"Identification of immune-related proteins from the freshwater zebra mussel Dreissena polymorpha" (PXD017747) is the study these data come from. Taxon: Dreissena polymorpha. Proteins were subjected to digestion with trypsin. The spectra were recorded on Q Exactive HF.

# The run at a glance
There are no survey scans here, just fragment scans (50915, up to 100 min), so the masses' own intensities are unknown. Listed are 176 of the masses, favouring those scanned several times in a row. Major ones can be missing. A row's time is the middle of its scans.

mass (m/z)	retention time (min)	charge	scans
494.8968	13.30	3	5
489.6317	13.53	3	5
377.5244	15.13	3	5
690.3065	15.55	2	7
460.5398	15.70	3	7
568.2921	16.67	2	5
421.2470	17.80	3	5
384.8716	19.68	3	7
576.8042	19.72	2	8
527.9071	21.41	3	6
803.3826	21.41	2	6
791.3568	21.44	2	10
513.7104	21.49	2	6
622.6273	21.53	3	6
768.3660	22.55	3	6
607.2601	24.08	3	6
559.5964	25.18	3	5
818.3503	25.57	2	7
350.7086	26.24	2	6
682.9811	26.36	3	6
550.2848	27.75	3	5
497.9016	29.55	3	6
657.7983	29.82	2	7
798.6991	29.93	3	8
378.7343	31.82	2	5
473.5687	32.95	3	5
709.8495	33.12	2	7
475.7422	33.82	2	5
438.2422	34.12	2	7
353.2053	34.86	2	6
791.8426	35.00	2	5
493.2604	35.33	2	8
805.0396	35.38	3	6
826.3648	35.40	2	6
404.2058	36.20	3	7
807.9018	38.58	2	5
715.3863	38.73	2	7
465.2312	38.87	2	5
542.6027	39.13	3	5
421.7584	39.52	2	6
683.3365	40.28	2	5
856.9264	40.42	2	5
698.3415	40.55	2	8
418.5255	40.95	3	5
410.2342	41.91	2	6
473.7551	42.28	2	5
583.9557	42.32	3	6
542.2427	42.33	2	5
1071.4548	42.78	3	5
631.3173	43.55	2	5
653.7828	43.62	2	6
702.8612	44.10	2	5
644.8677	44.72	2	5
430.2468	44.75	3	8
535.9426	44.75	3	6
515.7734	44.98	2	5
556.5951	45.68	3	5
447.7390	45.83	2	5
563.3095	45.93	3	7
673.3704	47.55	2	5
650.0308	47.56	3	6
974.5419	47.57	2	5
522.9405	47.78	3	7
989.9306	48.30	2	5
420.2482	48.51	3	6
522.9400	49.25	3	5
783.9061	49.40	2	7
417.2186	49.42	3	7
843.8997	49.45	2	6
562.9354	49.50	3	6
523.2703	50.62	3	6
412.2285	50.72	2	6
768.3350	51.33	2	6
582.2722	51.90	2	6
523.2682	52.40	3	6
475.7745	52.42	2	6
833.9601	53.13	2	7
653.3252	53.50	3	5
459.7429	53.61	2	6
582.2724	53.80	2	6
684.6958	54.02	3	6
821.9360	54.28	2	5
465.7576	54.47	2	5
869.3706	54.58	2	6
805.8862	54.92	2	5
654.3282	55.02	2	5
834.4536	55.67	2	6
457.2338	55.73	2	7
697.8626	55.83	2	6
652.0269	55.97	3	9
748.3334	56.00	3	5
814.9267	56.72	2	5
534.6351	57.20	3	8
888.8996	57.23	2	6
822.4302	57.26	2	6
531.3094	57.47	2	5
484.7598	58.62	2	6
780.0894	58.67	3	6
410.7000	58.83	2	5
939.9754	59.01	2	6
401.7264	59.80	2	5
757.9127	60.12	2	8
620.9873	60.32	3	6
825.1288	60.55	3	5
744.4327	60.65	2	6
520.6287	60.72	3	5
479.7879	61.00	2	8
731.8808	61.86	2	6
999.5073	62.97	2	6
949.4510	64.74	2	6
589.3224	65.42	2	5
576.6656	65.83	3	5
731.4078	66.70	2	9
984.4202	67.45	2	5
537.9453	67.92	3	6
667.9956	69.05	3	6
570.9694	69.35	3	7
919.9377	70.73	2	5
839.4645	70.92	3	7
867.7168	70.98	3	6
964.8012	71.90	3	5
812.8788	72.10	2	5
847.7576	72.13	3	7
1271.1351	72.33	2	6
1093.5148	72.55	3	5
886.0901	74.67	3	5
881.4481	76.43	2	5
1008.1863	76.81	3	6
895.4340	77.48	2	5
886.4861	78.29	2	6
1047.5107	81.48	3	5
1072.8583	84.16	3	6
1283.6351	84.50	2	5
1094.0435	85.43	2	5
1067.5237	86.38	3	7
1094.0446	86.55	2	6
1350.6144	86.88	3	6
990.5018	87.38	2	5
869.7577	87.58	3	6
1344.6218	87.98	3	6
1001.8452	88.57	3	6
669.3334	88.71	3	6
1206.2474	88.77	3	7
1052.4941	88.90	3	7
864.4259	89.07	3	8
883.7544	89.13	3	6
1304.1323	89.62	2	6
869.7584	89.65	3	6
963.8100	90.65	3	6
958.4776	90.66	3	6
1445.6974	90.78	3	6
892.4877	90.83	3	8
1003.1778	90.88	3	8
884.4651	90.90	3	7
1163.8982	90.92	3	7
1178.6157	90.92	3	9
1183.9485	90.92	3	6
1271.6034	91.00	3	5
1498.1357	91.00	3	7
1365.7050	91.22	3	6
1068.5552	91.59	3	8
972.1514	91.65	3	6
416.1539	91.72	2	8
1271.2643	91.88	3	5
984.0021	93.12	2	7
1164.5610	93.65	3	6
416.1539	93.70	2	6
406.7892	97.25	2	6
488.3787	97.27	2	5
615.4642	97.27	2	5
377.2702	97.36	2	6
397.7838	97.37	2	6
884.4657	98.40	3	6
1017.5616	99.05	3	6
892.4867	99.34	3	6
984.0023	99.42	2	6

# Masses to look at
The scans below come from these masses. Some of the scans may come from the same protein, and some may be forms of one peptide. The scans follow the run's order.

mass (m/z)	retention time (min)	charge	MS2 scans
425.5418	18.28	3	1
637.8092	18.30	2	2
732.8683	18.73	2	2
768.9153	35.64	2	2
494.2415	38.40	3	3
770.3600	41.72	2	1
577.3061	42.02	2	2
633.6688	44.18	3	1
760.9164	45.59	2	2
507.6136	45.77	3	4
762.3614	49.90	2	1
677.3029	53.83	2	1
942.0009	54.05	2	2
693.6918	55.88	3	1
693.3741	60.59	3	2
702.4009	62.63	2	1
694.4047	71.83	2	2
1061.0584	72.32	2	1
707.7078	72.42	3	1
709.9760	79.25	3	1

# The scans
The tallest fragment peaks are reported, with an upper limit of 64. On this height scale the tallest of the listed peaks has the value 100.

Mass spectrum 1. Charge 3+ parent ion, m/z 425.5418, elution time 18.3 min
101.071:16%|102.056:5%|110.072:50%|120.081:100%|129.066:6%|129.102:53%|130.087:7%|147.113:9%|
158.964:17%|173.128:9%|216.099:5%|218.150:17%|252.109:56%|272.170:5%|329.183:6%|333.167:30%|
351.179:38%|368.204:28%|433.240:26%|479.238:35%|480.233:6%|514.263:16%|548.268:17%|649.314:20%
Shortlist: {"HNVQFTDSQAK": "near certain, 99%"}
Ions assigned: immonium Q (101.071), immonium H (110.072), immonium F (120.081), y1-H2O (129.102), y1-NH3 (130.087), y1 (147.113), int SQ (216.099), y2 (218.150), b2 (252.109), y3-NH3 (329.183), b3-H2O (333.167), b3 (351.179), y4 (433.240), b4 (479.238), y5 (548.268), y6 (649.314)

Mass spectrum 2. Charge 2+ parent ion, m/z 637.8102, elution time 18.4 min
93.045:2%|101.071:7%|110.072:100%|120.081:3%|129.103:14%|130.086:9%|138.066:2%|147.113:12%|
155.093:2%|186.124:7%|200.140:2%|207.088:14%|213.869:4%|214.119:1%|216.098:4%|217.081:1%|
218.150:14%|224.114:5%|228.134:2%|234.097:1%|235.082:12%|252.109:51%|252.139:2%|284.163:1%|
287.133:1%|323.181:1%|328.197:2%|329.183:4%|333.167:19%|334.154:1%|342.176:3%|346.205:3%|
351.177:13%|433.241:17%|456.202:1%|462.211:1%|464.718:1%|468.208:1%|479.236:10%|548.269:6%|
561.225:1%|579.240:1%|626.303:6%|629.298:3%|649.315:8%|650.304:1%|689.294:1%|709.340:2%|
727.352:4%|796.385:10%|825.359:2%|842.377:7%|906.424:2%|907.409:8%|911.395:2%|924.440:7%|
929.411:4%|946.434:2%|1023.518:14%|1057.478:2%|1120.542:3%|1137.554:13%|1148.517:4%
The same neutral mass as scan 1, in a different charge state and at about the same time. The peaks in common include that scan's b2, b3, b4, y1, y2, y4, y5 and y6.
Shortlist: {"HNVQFTDSQAK": "near certain, 99%"}
Ions assigned: immonium Q (101.071), immonium H (110.072), immonium F (120.081), y1-H2O (129.103), y1-NH3 (130.086), y1 (147.113), int NV-CO (186.124), y2-H2O (200.140), int NV (214.119), int SQ (216.098), int TD (217.081), y2 (218.150), a2 (224.114), int VQ (228.134), b2-H2O (234.097), b2-NH3 (235.082), b2 (252.109), int SQA (287.133), a3 (323.181), y3-H2O (328.197), y3-NH3 (329.183), b3-H2O (333.167), b3-NH3 (334.154), int NVQ (342.176), y3 (346.205), b3 (351.177), y4 (433.241), b8-H2O²⁺ (456.202), b4-NH3 (462.211), b4 (479.236), y5 (548.269), b5 (626.303), parent-NH3²⁺ (629.298), y6 (649.315), b6-H2O (709.340), b6 (727.352), y7 (796.385), b7-NH3 (825.359), b7 (842.377), y8-H2O (906.424), y8-NH3 (907.409), b8-H2O (911.395), y8 (924.440), b8 (929.411), y9 (1023.518), b9 (1057.478), y10 (1137.554)

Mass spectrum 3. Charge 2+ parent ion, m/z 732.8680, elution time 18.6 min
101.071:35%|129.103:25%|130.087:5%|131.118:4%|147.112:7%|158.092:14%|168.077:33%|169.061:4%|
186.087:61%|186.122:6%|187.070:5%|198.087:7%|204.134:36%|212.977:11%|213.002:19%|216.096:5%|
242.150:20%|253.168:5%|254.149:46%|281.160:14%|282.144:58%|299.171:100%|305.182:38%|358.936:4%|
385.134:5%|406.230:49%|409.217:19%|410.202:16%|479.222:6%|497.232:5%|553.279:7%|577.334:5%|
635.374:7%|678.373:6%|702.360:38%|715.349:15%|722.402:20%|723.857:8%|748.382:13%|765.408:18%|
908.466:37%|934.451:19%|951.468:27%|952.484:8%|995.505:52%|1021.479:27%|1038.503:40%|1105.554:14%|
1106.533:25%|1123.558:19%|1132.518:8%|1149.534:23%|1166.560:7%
Shortlist: {"QGIQSGESTK(carb)TTGK": "very likely, 90%"}
Ions assigned: a1 (101.071), y1-H2O (129.103), y1-NH3 (130.087), y1 (147.112), a2 (158.092), b2-H2O (168.077), b2-NH3 (169.061), b2 (186.087), y2-H2O (186.122), int GE (187.070), int QS-H2O (198.087), y2 (204.134), int QS (216.096), int IQ (242.150), b3-H2O (281.160), b3-NH3 (282.144), b3 (299.171), y3 (305.182), y4 (406.230), b4-H2O (409.217), b4-NH3 (410.202), b5-NH3 (497.232), y5 (577.334), y6 (678.373), parent-H2O²⁺ (723.857), y7-NH3 (748.382), y7 (765.408), y9-NH3 (934.451), y9 (951.468), y10-NH3 (1021.479), y10 (1038.503), y11-NH3 (1149.534), y11 (1166.560)

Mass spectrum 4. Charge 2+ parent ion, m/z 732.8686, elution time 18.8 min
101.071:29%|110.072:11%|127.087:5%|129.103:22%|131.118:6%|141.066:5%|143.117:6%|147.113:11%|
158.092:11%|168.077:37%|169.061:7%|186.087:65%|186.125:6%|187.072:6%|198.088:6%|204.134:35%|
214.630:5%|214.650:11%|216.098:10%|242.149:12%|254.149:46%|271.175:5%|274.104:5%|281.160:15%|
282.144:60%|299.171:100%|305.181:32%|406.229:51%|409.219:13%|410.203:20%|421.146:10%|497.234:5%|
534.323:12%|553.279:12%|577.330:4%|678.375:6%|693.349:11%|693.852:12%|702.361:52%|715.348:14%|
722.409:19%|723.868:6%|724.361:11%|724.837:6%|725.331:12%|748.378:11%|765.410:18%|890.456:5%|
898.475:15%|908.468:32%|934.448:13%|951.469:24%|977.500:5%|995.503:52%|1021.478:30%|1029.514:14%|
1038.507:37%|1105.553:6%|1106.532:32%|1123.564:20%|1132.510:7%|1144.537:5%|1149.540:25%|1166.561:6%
Same precursor as scan 3 and at about the same time. The peaks in common include scan 3's y3, y4, y5, y6, y7, y9, y10 and y11.
Shortlist: {"QGIQSGESTK(carb)TTGK": "very likely, 90%"}
Ions assigned: a1 (101.071), y1-H2O (129.103), y1 (147.113), a2 (158.092), b2-H2O (168.077), b2-NH3 (169.061), b2 (186.087), y2-H2O (186.125), int GE (187.072), int QS-H2O (198.088), y2 (204.134), int QS (216.098), int IQ (242.149), a3 (271.175), int SGE (274.104), b3-H2O (281.160), b3-NH3 (282.144), b3 (299.171), y3 (305.181), y4 (406.229), b4-H2O (409.219), b4-NH3 (410.203), b5-NH3 (497.234), y5 (577.330), y6 (678.375), parent-H2O²⁺ (723.868), parent-NH3²⁺ (724.361), y7-NH3 (748.378), y7 (765.410), y9-NH3 (934.448), y9 (951.469), y10-NH3 (1021.478), y10 (1038.507), y11-NH3 (1149.540), y11 (1166.561)

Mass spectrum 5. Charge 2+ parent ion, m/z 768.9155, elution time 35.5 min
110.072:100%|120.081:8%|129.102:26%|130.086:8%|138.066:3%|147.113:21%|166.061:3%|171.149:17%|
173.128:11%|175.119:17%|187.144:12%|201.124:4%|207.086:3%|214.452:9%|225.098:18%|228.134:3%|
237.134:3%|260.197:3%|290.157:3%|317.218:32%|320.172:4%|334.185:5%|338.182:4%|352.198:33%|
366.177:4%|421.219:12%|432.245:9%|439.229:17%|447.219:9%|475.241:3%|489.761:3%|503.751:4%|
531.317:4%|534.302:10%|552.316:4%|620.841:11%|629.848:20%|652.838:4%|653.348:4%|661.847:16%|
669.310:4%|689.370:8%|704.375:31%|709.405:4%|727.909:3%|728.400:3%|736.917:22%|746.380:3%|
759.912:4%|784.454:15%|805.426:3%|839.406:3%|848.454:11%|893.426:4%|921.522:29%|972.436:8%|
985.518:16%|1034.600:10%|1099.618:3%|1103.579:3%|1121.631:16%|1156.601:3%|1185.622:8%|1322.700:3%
Shortlist: {"TLHSIHGM(ox)IVDGLK": "near certain, 99%"}
Ions assigned: immonium H (110.072), y1-H2O (129.102), y1-NH3 (130.086), y1 (147.113), int SI-CO (173.128), a2 (187.144), int SI (201.124), int HS-H2O (207.086), int HS (225.098), y2 (260.197), y3 (317.218), int LHS-H2O (320.172), b3-H2O (334.185), int LHS (338.182), b3 (352.198), b4-H2O (421.219), y4 (432.245), b4 (439.229), b8²⁺ (447.219), int HSIH (475.241), b9²⁺ (503.751), y5 (531.317), b5-H2O (534.302), b5 (552.316), y12-CH4SO²⁺ (629.848), y12-H2O²⁺ (652.838), y12²⁺ (661.847), b6 (689.370), parent-CH4SO²⁺ (736.917), b7 (746.380), parent-H2O²⁺ (759.912), y8-CH4SO (784.454), y8 (848.454), b8 (893.426), y9 (985.518), y10-CH4SO (1034.600), y11-CH4SO (1121.631), y11 (1185.622), y12 (1322.700)

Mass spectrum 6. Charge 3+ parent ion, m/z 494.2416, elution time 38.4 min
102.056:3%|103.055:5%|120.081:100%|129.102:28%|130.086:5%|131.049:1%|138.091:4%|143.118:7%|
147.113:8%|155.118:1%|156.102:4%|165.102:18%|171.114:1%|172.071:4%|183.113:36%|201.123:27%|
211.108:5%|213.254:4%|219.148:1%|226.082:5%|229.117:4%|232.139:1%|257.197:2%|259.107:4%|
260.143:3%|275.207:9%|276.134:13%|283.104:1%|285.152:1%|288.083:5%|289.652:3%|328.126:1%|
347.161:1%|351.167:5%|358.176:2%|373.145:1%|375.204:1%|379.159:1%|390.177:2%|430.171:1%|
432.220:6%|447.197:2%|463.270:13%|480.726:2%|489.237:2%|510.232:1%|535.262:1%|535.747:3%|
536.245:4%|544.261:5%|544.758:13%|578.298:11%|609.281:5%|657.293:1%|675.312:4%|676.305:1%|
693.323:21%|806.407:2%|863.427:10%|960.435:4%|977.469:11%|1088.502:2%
Shortlist: {"EVFQNGLDDGMKK": "near certain, 99%"}
Ions assigned: a1 (102.056), immonium F (120.081), y1-H2O (129.102), y1-NH3 (130.086), int GL-CO (143.118), y1 (147.113), int GL (171.114), int NG (172.071), a2 (201.123), b2-H2O (211.108), b2 (229.117), y4²⁺ (232.139), y2-H2O (257.197), int MK (260.143), y2 (275.207), int FQ (276.134), int DDG (288.083), y5²⁺ (289.652), y6²⁺ (347.161), b3-H2O (358.176), int VFQ (375.204), int FQN (390.177), y8²⁺ (432.220), int FQNG (447.197), y4 (463.270), y9-NH3²⁺ (480.726), y9²⁺ (489.237), y10-H2O²⁺ (544.261), y10-NH3²⁺ (544.758), y5 (578.298), b6-H2O (657.293), b6 (675.312), y6-NH3 (676.305), y6 (693.323), y7 (806.407), y8 (863.427), y9-NH3 (960.435), y9 (977.469), y10-NH3 (1088.502)

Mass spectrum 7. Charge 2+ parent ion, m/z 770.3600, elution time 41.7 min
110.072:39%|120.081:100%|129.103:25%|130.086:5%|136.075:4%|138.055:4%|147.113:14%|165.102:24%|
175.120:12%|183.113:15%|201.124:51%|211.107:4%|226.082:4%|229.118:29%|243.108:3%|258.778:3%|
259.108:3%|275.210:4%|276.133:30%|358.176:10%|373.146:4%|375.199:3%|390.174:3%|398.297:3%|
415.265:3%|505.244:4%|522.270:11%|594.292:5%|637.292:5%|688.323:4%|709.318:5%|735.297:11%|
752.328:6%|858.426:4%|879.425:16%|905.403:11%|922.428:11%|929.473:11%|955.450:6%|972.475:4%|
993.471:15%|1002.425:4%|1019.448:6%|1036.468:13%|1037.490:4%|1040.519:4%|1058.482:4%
Compared with scan 6, the neutral mass is about 59.00 Da heavier. Recurring here: scan 6's b2 and y1. Moved by the same mass: that scan's y4 to 522.270, y5 to 637.292, y6 to 752.328, y8 to 922.428, y9 to 1036.468.
Shortlist: {"EVFQNGLDDGM(ox)K(carb)K": "likely, 75%"}
Ions assigned: immonium F (120.081), y1-H2O (129.103), y1-NH3 (130.086), y1 (147.113), a2 (201.124), b2-H2O (211.107), b2 (229.118), int QN (243.108), int FQ (276.133), b3-H2O (358.176), int VFQ (375.199), int FQN (390.174), y4-NH3 (505.244), y4 (522.270), y5 (637.292), y6-CH4SO (688.323), y6-NH3 (735.297), y6 (752.328), y8-CH4SO (858.426), y8-NH3 (905.403), y8 (922.428), y9-CH4SO (972.475), y9-NH3 (1019.448), y9 (1036.468)

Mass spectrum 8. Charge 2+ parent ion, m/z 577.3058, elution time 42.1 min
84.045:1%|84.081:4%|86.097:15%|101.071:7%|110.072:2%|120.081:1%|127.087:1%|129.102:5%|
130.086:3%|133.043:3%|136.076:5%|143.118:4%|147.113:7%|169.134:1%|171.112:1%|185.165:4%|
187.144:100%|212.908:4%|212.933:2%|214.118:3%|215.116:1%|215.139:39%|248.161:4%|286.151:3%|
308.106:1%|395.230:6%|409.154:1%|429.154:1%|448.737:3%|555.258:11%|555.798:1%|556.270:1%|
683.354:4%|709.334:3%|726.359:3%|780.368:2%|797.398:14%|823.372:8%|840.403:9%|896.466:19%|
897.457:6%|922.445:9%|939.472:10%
Shortlist: {"TLVNK(carb)C(cam)FTK": "very likely, 85%"}
Ions assigned: immonium K-NH3 (84.081), immonium L/I (86.097), immonium F (120.081), y1-H2O (129.102), y1-NH3 (130.086), immonium C(cam) (133.043), y1 (147.113), a2 (187.144), int VN (214.118), b2 (215.139), y2 (248.161), int NK(carb) (286.151), int C(cam)F (308.106), y3 (395.230), int C(cam)FT (409.154), y4 (555.258), y5-NH3 (709.334), y5 (726.359), y6-NH3 (823.372), y6 (840.403), y7-NH3 (922.445), y7 (939.472)

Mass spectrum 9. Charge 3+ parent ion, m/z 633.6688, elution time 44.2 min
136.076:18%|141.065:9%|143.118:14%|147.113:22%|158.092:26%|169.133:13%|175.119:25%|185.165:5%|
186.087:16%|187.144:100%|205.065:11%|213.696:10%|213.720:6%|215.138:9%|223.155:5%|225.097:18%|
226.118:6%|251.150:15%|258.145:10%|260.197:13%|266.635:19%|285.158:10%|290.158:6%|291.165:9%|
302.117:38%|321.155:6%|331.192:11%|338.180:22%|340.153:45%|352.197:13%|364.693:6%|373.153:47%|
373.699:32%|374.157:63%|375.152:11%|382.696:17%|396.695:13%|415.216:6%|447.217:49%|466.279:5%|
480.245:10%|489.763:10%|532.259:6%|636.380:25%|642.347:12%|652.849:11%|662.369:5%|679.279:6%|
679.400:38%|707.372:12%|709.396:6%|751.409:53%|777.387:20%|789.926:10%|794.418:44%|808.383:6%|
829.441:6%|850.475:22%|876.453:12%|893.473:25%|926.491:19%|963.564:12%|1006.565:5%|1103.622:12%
Shortlist: unassigned

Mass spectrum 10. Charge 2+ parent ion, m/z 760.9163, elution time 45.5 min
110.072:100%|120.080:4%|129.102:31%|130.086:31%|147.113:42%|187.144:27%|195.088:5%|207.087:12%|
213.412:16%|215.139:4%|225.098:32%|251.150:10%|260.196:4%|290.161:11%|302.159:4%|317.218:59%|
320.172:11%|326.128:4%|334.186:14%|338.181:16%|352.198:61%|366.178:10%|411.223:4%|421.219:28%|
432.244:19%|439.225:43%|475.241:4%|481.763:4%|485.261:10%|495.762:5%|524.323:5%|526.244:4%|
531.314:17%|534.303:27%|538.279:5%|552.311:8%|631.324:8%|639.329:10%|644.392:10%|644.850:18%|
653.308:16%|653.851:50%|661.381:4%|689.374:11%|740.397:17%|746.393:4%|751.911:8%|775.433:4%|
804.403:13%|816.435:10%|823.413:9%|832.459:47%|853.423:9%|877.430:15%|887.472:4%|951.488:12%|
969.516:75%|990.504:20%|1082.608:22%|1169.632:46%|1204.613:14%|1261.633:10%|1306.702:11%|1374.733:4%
Relative to scan 5, this peptide measures about 16.00 Da lighter. Recurring here: scan 5's b5, b6, b7, y1, y2, y3, y4 and y5. Moved by the same mass, divided by the ion's charge: scan 5's b8 to 877.430, b9²⁺ to 495.762, y8 to 832.459, y9 to 969.516, y11 to 1169.632.
Shortlist: {"TLHSIHGMIVDGLK": "near certain, 99%"}
Ions assigned: immonium H (110.072), y1-H2O (129.102), y1-NH3 (130.086), y1 (147.113), a2 (187.144), int HG (195.088), int HS-H2O (207.087), b2 (215.139), int HS (225.098), int LH (251.150), y2 (260.196), y3 (317.218), int LHS-H2O (320.172), int HGM (326.128), b3-H2O (334.186), int LHS (338.181), b3 (352.198), b4-H2O (421.219), y4 (432.244), b4 (439.225), int HSIH (475.241), y9²⁺ (485.261), b9²⁺ (495.762), y5 (531.314), b5-H2O (534.303), b5 (552.311), b12²⁺ (631.324), y6 (644.392), y12-H2O²⁺ (644.850), y12²⁺ (653.851), a6 (661.381), b6 (689.374), b7 (746.393), parent-H2O²⁺ (751.911), y7 (775.433), y8 (832.459), b8 (877.430), y9 (969.516), b9 (990.504), y10 (1082.608), y11 (1169.632), b11 (1204.613), b12 (1261.633), y12 (1306.702), b13 (1374.733)

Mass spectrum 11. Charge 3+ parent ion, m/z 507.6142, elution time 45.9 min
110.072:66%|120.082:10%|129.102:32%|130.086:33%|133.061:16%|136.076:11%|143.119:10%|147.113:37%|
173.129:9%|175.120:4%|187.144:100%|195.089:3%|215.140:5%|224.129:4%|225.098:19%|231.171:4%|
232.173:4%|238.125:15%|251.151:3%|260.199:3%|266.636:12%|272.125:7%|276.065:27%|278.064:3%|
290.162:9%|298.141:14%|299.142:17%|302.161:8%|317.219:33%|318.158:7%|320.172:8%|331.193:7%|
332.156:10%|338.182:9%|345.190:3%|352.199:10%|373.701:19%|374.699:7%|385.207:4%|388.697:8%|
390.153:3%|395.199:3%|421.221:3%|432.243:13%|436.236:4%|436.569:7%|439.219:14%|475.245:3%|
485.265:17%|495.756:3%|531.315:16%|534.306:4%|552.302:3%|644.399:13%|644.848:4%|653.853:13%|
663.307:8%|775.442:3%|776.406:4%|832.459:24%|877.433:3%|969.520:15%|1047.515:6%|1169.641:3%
The same neutral mass as scan 10, in a different charge state and at about the same time. Shared peaks include that scan's y5, y6, y7, y8, y9, y9²⁺, y11 and y12²⁺.
Shortlist: {"TLHSIHGMIVDGLK": "near certain, 99%"}
Ions assigned: immonium H (110.072), y1-H2O (129.102), y1-NH3 (130.086), y1 (147.113), a2 (187.144), int HG (195.089), b2 (215.140), int HS (225.098), int LH (251.151), y2 (260.199), int VDG (272.125), y3 (317.219), int LHS-H2O (320.172), int LHS (338.182), b6²⁺ (345.190), b3 (352.199), b7²⁺ (373.701), int IVDG (385.207), b4-H2O (421.221), y4 (432.243), y12³⁺ (436.236), b8²⁺ (439.219), int HSIH (475.245), y9²⁺ (485.265), y5 (531.315), b5-H2O (534.306), y6 (644.399), y12-H2O²⁺ (644.848), y12²⁺ (653.853), y7 (775.442), y8 (832.459), b8 (877.433), y9 (969.520), y11 (1169.641)

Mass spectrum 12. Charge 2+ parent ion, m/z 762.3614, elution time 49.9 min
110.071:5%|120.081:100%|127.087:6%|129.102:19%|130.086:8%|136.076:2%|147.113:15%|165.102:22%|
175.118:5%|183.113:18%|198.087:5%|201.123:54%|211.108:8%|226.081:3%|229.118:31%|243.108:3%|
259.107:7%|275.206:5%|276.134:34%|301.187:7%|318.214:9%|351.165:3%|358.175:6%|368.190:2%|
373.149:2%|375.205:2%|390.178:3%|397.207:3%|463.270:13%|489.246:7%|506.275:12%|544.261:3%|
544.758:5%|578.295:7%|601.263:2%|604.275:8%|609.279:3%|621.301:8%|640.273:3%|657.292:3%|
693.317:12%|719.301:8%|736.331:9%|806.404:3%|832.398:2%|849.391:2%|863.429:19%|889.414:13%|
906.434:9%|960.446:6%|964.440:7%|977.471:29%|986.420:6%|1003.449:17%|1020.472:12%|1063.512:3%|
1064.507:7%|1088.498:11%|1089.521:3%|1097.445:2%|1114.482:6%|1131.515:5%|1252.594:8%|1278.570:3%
Relative to scan 6, the neutral mass is about 43.01 Da heavier. Recurring here: that scan's b2 and y1. Moved by the same mass: scan 6's y2 to 318.214, y4 to 506.275, y5 to 621.301, y6 to 736.331, y8 to 906.434.
Shortlist: {"EVFQNGLDDGMK(carb)K": "very likely, 90%"}
Ions assigned: immonium F (120.081), y1-H2O (129.102), y1-NH3 (130.086), y1 (147.113), a2 (201.123), b2-H2O (211.108), b2 (229.118), int QN (243.108), int FQ (276.134), y2-NH3 (301.187), y2 (318.214), b3-H2O (358.175), int VFQ (375.205), int FQN (390.178), y4-NH3 (489.246), y4 (506.275), b5-NH3 (601.263), y5-NH3 (604.275), y5 (621.301), b6-H2O (657.292), y6-NH3 (719.301), y6 (736.331), y8-NH3 (889.414), y8 (906.434), y9-NH3 (1003.449), y9 (1020.472), y10-NH3 (1131.515), y11-NH3 (1278.570)

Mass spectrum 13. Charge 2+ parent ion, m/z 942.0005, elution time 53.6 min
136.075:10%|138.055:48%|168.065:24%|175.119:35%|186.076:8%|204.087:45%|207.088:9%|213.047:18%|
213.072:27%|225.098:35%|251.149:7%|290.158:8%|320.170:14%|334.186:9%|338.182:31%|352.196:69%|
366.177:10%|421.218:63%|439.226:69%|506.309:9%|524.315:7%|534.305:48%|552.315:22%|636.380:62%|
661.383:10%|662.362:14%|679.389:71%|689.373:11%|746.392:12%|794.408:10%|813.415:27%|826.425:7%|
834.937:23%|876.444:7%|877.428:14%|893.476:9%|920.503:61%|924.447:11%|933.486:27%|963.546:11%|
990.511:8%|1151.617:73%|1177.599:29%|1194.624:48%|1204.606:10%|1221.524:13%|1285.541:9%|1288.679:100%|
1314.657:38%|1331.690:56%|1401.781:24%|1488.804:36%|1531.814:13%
Against scan 11, the neutral mass is about 362.17 Da heavier. Shared peaks include that scan's b3 and b8. Moved by the same mass: that scan's y3 to 679.389 (y5 here), y4 to 794.408 (y6 here), y5 to 893.476 (y7 here), y8 to 1194.624 (y10 here), y9 to 1331.690 (y11 here).
Shortlist: {"TLHSIHGMIVDGLK(carb)YR": "likely, 80%"}
Ions assigned: immonium Y (136.075), y1 (175.119), int HS-H2O (207.088), int HS (225.098), int LH (251.149), y2-H2O (320.170), b3-H2O (334.186), y2 (338.182), b3 (352.196), b4-H2O (421.218), b4 (439.226), a5 (524.315), b5-H2O (534.305), b5 (552.315), y5-NH3 (662.362), y5 (679.389), b6 (689.373), b7 (746.392), y6 (794.408), y14-NH3²⁺ (826.425), y14²⁺ (834.937), y7-NH3 (876.444), b8 (877.428), y7 (893.476), parent-NH3²⁺ (933.486), b9 (990.511), y10-NH3 (1177.599), y10 (1194.624), b11 (1204.606), y11-NH3 (1314.657), y11 (1331.690), y13 (1531.814)

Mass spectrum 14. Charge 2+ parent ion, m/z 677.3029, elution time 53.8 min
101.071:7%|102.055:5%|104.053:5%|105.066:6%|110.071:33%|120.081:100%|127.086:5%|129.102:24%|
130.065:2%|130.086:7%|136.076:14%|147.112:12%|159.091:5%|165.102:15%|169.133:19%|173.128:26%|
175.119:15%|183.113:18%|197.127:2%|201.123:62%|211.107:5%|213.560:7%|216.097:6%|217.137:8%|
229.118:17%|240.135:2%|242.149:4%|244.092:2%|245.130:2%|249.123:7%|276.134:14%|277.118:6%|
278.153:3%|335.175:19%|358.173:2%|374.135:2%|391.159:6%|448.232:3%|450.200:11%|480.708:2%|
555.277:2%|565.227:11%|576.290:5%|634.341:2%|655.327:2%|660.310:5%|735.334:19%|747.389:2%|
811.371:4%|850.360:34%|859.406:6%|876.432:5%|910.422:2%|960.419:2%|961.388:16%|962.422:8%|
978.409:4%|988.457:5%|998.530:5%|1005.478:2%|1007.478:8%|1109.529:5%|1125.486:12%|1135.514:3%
Relative to scan 6, the neutral mass is about 127.11 Da lighter. The peaks in common include scan 6's b2 and y1. Shifted by that mass: that scan's y9 to 850.360 (y8 here).
Shortlist: {"EVFQN(deam)GLDDGMK": "near certain, 99%"}
Ions assigned: immonium Q (101.071), a1 (102.055), immonium M (104.053), immonium F (120.081), y1-H2O (129.102), y1-NH3 (130.086), y1 (147.112), a2 (201.123), b2-H2O (211.107), int QN(deam)-CO (216.097), b2 (229.118), int QN(deam) (244.092), int FQ (276.134), y2 (278.153), y3 (335.175), b3-H2O (358.173), int FQN(deam) (391.159), y4 (450.200), y9-H2O²⁺ (480.708), y5 (565.227), y7 (735.334), y8 (850.360), y9-NH3 (961.388), y9 (978.409), y10 (1125.486)

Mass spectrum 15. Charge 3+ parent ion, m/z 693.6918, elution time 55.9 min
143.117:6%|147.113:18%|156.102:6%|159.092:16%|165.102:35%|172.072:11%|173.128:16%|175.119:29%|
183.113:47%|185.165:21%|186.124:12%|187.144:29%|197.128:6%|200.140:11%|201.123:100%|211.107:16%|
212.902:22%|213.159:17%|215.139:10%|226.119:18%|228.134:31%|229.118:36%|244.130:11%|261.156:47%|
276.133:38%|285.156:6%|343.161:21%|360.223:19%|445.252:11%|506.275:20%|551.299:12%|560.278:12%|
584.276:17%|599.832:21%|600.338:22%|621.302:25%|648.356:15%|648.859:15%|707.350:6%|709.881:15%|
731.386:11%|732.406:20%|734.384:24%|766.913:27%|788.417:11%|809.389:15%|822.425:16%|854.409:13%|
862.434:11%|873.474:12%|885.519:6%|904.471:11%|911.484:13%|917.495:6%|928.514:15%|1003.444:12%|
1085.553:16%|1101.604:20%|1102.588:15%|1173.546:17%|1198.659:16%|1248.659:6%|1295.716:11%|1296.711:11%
Shortlist: {"EVFQNGLDDGMK(carb)KTLVNK": "long shot, 20%", "EVFQNGLDDGMKK(carb)TLVNK": "long shot, 15%"}
The doubt is over which residue is modified.
Ions assigned under the best match: y1 (147.113), a2 (201.123), b2-H2O (211.107), b2 (229.118), y2-NH3 (244.130), y2 (261.156), int NGL (285.156), y3 (360.223), y13²⁺ (731.386), y14²⁺ (788.417)

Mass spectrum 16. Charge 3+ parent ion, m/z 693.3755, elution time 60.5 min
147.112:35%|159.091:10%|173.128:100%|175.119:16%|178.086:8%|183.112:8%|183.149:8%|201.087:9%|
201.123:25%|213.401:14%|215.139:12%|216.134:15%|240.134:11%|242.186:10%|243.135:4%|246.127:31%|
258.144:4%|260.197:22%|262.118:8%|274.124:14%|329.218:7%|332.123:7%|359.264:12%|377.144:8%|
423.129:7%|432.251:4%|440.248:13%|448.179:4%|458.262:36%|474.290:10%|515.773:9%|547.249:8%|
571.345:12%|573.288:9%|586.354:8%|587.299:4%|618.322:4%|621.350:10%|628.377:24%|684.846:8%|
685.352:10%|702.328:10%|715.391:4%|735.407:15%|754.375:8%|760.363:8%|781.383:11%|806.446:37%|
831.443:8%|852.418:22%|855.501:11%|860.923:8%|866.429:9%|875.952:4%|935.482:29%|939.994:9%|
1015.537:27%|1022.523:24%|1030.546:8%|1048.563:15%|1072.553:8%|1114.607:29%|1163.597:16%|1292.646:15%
Shortlist: {"SLKEISKEDLEANFDVIK": "near certain, 99%"}
Ions assigned: y1 (147.112), a2 (173.128), b2-H2O (183.112), int EA (201.087), b2 (201.123), int EI-CO (215.139), int SK (216.134), int KE-H2O (240.134), y2-H2O (242.186), int EI (243.135), int KE (258.144), y2 (260.197), int NF (262.118), b3 (329.218), y3 (359.264), int NFD (377.144), b4-H2O (440.248), b4 (458.262), y4 (474.290), b9²⁺ (515.773), b5 (571.345), y10-H2O²⁺ (573.288), y5 (621.350), y6 (735.407), y13²⁺ (754.375), y7 (806.446), y15-H2O²⁺ (866.429), y8 (935.482), b9 (1030.546), y9 (1048.563), y10 (1163.597), y11 (1292.646)

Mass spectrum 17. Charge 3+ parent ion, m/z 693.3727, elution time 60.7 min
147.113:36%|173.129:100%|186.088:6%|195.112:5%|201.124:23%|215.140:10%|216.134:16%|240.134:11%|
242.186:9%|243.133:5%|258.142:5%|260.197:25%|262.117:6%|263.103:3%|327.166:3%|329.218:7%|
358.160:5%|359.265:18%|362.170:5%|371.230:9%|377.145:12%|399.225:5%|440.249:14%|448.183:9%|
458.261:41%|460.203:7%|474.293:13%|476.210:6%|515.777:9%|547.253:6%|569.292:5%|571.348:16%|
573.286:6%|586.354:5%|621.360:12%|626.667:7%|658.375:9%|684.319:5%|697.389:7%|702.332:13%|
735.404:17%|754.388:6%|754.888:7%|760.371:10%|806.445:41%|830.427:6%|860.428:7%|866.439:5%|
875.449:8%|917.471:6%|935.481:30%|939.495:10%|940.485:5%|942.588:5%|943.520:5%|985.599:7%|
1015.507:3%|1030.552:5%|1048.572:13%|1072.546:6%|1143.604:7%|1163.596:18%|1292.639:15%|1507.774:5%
The same precursor as scan 16 and at about the same time. Recurring here: that scan's y5, y6, y7, y8, y9, y10, y11 and y13²⁺.
Shortlist: {"SLKEISKEDLEANFDVIK": "near certain, 99%"}
Ions assigned: y1 (147.113), a2 (173.129), int AN (186.088), b2 (201.124), int EI-CO (215.140), int SK (216.134), y2-H2O (242.186), int EI (243.133), y2 (260.197), int NF (262.117), int FD (263.103), b3 (329.218), int EDL (358.160), y3 (359.265), int FDV (362.170), int LKE (371.230), int NFD (377.145), b4-H2O (440.249), int ANFD (448.183), b4 (458.261), int SKED (460.203), y4 (474.293), b9²⁺ (515.777), b5 (571.348), y5 (621.360), y16³⁺ (626.667), b6 (658.375), y6 (735.404), y13²⁺ (754.388), y13²⁺ iso1 (754.888), y7 (806.445), b15²⁺ (860.428), y15-H2O²⁺ (866.439), y15²⁺ (875.449), y8-H2O (917.471), y8 (935.481), y16²⁺ (939.495), b9 (1030.552), y9 (1048.572), y10 (1163.596), y11 (1292.639), y13 (1507.774)

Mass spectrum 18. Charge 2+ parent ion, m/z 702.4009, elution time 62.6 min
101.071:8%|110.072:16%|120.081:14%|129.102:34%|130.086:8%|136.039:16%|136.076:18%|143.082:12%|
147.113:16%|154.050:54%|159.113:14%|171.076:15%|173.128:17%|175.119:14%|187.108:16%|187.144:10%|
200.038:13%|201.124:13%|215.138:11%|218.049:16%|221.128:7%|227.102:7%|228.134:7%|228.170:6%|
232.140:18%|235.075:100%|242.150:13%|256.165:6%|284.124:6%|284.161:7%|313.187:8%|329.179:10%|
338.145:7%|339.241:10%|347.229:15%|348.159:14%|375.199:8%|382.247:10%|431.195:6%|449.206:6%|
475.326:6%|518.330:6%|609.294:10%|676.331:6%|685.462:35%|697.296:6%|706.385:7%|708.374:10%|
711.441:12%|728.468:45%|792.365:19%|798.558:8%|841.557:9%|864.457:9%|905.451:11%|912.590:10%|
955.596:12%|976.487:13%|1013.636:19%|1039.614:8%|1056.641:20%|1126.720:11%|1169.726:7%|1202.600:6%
Shortlist: {"SM(ox)ITNLPLK(carb)SLK": "very likely, 90%"}
Ions assigned: y1-H2O (129.102), y1-NH3 (130.086), y1 (147.113), b2-CH4SO (171.076), b2 (235.075), b3-CH4SO (284.161), int ITN (329.179), y3 (347.229), b3 (348.159), int PLK(carb) (382.247), b4-H2O (431.195), b4 (449.206), y4 (518.330), b6 (676.331), y6-NH3 (711.441), y6 (728.468), y7 (841.557), y8 (955.596), y9-NH3 (1039.614), y9 (1056.641), y10 (1169.726)

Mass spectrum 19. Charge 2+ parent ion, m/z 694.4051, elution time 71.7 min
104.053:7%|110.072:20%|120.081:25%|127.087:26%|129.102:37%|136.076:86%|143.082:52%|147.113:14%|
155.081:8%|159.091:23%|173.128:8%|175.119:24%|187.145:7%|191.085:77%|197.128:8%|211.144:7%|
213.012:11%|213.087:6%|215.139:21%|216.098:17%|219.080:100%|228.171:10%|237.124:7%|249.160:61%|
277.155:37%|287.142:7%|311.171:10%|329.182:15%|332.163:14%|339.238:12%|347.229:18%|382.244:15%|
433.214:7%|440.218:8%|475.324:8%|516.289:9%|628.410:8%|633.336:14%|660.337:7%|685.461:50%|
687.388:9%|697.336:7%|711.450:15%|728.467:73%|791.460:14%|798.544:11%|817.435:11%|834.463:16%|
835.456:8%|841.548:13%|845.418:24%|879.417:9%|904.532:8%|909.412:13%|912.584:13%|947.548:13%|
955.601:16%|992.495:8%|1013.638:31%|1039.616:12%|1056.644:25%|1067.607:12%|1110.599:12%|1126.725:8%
Relative to scan 18, this peptide measures about 15.99 Da lighter. The peaks in common include scan 18's y1, y3, y6, y7, y8 and y9. Moved by the same mass: that scan's b2 to 219.080, b3 to 332.163, b4 to 433.214, b6 to 660.337.
Shortlist: {"SMITNLPLK(carb)SLK": "likely, 75%"}
Ions assigned: immonium M (104.053), y1-H2O (129.102), y1 (147.113), a2 (191.085), b2 (219.080), int ITN-H2O (311.171), int ITN (329.182), b3 (332.163), y3 (347.229), int PLK(carb) (382.244), b4 (433.214), b6 (660.337), y6-NH3 (711.450), y6 (728.467), y7 (841.548), y8 (955.601), y9-NH3 (1039.616), y9 (1056.644), b10-H2O (1110.599)

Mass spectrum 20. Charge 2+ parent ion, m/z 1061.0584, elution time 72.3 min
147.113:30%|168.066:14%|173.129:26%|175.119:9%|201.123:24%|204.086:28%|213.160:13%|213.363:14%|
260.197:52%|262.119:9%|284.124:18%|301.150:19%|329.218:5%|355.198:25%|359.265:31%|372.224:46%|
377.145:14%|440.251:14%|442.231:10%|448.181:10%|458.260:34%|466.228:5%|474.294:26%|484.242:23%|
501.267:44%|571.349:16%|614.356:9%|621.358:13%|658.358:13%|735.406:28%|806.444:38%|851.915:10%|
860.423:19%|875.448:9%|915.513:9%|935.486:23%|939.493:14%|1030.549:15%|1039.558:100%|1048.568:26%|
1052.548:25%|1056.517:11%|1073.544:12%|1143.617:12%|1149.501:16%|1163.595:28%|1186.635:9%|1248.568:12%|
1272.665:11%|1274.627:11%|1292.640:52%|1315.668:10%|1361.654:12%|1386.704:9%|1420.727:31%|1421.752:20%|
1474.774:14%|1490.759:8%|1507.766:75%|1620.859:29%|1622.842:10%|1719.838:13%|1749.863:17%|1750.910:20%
Compared with scan 16, the neutral mass is about 43.00 Da heavier. Shared peaks include scan 16's y4, y5, y6, y7, y8, y9, y10 and y11. Shifted by that mass: scan 16's b3 to 372.224, b4 to 501.267, b5 to 614.356, b9 to 1073.544.
Shortlist: {"SLK(carb)EISKEDLEANFDVIK": "very likely, 85%"}
Ions assigned: y1 (147.113), a2 (173.129), b2 (201.123), int VI (213.160), y2 (260.197), int NF (262.119), int K(carb)E (301.150), int ISK (329.218), b3-NH3 (355.198), y3 (359.265), b3 (372.224), int NFD (377.145), int ANFD (448.181), int EISK (458.260), y4 (474.294), b4-NH3 (484.242), b4 (501.267), b5 (614.356), y5 (621.358), y6 (735.406), y7 (806.444), y15²⁺ (875.448), y8 (935.486), y9-H2O (1030.549), y9 (1048.568), parent-NH3²⁺ (1052.548), b9-NH3 (1056.517), b9 (1073.544), y10 (1163.595), b10 (1186.635), y11-H2O (1274.627), y11 (1292.640), b11 (1315.668), b12 (1386.704), y12 (1420.727), y13-NH3 (1490.759), y13 (1507.766), y14 (1620.859), y15 (1749.863)

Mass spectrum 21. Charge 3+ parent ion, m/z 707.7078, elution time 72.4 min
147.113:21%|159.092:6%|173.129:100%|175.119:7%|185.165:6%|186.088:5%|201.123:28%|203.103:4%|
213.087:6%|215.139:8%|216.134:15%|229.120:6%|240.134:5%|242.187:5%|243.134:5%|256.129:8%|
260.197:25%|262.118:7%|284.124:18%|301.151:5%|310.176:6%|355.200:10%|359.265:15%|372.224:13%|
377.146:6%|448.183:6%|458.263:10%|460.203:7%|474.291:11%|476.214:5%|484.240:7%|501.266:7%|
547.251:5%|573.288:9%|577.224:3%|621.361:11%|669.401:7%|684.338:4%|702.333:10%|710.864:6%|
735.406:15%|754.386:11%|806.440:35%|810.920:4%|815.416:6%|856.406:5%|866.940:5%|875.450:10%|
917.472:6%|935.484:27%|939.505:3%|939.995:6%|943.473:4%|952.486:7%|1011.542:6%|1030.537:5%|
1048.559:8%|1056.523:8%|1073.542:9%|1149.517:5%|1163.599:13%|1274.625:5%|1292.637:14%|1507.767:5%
The same neutral mass as scan 20, in a different charge state and at about the same time. Recurring here: that scan's y6, y7, y8, y9, y10, y11, y13 and y15²⁺.
Shortlist: {"SLK(carb)EISKEDLEANFDVIK": "very likely, 90%"}
Ions assigned: y1 (147.113), a2 (173.129), int AN (186.088), b2 (201.123), int EI-CO (215.139), int SK (216.134), int DL (229.120), y2-H2O (242.187), int EI (243.134), y2 (260.197), int NF (262.118), int K(carb)E (301.151), b3-NH3 (355.200), y3 (359.265), b3 (372.224), int NFD (377.146), int ANFD (448.183), int EISK (458.263), int SKED (460.203), y4 (474.291), int NFDV (476.214), b4-NH3 (484.240), b4 (501.266), y5 (621.361), y12²⁺ (710.864), y6 (735.406), y13²⁺ (754.386), y7 (806.440), y14²⁺ (810.920), b14-H2O²⁺ (815.416), y15-NH3²⁺ (866.940), y15²⁺ (875.450), y8-H2O (917.472), y8 (935.484), y16-NH3²⁺ (952.486), y9 (1048.559), b9-NH3 (1056.523), b9 (1073.542), y10 (1163.599), y11-H2O (1274.625), y11 (1292.637), y13 (1507.767)

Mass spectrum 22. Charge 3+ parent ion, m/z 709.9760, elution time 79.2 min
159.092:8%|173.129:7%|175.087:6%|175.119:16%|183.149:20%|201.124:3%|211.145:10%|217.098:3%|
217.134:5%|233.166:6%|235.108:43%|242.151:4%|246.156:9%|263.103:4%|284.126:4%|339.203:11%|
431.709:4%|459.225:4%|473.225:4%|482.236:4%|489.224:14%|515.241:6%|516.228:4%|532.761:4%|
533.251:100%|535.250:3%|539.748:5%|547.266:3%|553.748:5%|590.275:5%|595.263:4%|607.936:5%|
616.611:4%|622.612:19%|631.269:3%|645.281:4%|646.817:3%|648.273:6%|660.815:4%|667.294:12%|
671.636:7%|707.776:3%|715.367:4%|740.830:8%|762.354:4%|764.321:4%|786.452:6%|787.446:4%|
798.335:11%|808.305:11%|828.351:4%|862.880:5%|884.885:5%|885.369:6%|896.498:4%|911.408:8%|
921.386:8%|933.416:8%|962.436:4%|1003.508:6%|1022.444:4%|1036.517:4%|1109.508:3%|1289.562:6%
Shortlist: {"DFPLQLPQETLC(cam)DPTC(cam)R with a calcium ion in place of two protons (+37.947 Da) (unlocalised)": "very likely, 90%"}
Ions assigned: y1 (175.119), int PL-CO (183.149), int PL (211.145), a2 (235.108), int LQ (242.151), b2 (263.103), int PLQ (339.203), y4-H2O (515.241), y4-NH3 (516.228), y4 (533.251), y15³⁺ (622.612), y5 (648.273), y16³⁺ (671.636), y11²⁺ (707.776), y12²⁺ (764.321), y6 (808.305), y13²⁺ (828.351), y14²⁺ (884.885), y7 (921.386), y15²⁺ (933.416), y8 (1022.444)

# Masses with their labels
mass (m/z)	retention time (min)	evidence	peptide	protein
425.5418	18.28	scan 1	HNVQFTDSQAK	Uncharacterized protein (A0A9D4LUD5)
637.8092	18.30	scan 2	HNVQFTDSQAK	Uncharacterized protein (A0A9D4LUD5)
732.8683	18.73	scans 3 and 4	QGIQSGESTK(carb)TTGK	Uncharacterized protein (A0A9D4LUD5)
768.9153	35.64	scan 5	TLHSIHGM(ox)IVDGLK	Uncharacterized protein (A0A9D4LUD5)
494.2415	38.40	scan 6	EVFQNGLDDGMKK	Uncharacterized protein (A0A9D4LUD5)
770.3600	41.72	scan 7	EVFQNGLDDGM(ox)K(carb)K (uncertain)	Uncharacterized protein (A0A9D4LUD5), if the peptide is right
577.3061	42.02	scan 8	TLVNK(carb)C(cam)FTK	Uncharacterized protein (A0A9D4LUD5)
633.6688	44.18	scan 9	unknown	-
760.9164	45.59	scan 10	TLHSIHGMIVDGLK	Uncharacterized protein (A0A9D4LUD5)
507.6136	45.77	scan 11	TLHSIHGMIVDGLK	Uncharacterized protein (A0A9D4LUD5)
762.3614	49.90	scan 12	EVFQNGLDDGMK(carb)K	Uncharacterized protein (A0A9D4LUD5)
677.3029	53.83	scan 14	EVFQN(deam)GLDDGMK	Uncharacterized protein (A0A9D4LUD5)
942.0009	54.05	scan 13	TLHSIHGMIVDGLK(carb)YR (uncertain)	Uncharacterized protein (A0A9D4LUD5), if the peptide is right
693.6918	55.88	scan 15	EVFQNGLDDGMK(carb)KTLVNK (only a guess)	Uncharacterized protein (A0A9D4LUD5), if the peptide is right
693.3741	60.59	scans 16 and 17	SLKEISKEDLEANFDVIK	Uncharacterized protein (A0A9D4LUD5)
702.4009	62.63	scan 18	SM(ox)ITNLPLK(carb)SLK	Uncharacterized protein (A0A9D4LUD5)
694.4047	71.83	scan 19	SMITNLPLK(carb)SLK (uncertain)	Uncharacterized protein (A0A9D4LUD5), if the peptide is right
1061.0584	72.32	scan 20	SLK(carb)EISKEDLEANFDVIK	Uncharacterized protein (A0A9D4LUD5)
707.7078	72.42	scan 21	SLK(carb)EISKEDLEANFDVIK	Uncharacterized protein (A0A9D4LUD5)
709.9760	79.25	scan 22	DFPLQLPQETLC(cam)DPTC(cam)R with a calcium ion in place of two protons (+37.947 Da); the site is not settled	Uncharacterized protein (A0A9D4LUD5)

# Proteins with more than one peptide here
- Scans 1, 2, 3, 4, 5, 6, 8, 10, 11, 12, 14, 16, 17, 18, 20, 21 and 22: 9 peptides of Uncharacterized protein (DPMN_026951, A0A9D4LUD5). These scans cover residues 61-99, 114-154, 211-221 and 285-298 of its 326 residues. Scans 7, 13, 15 and 19 may belong here too.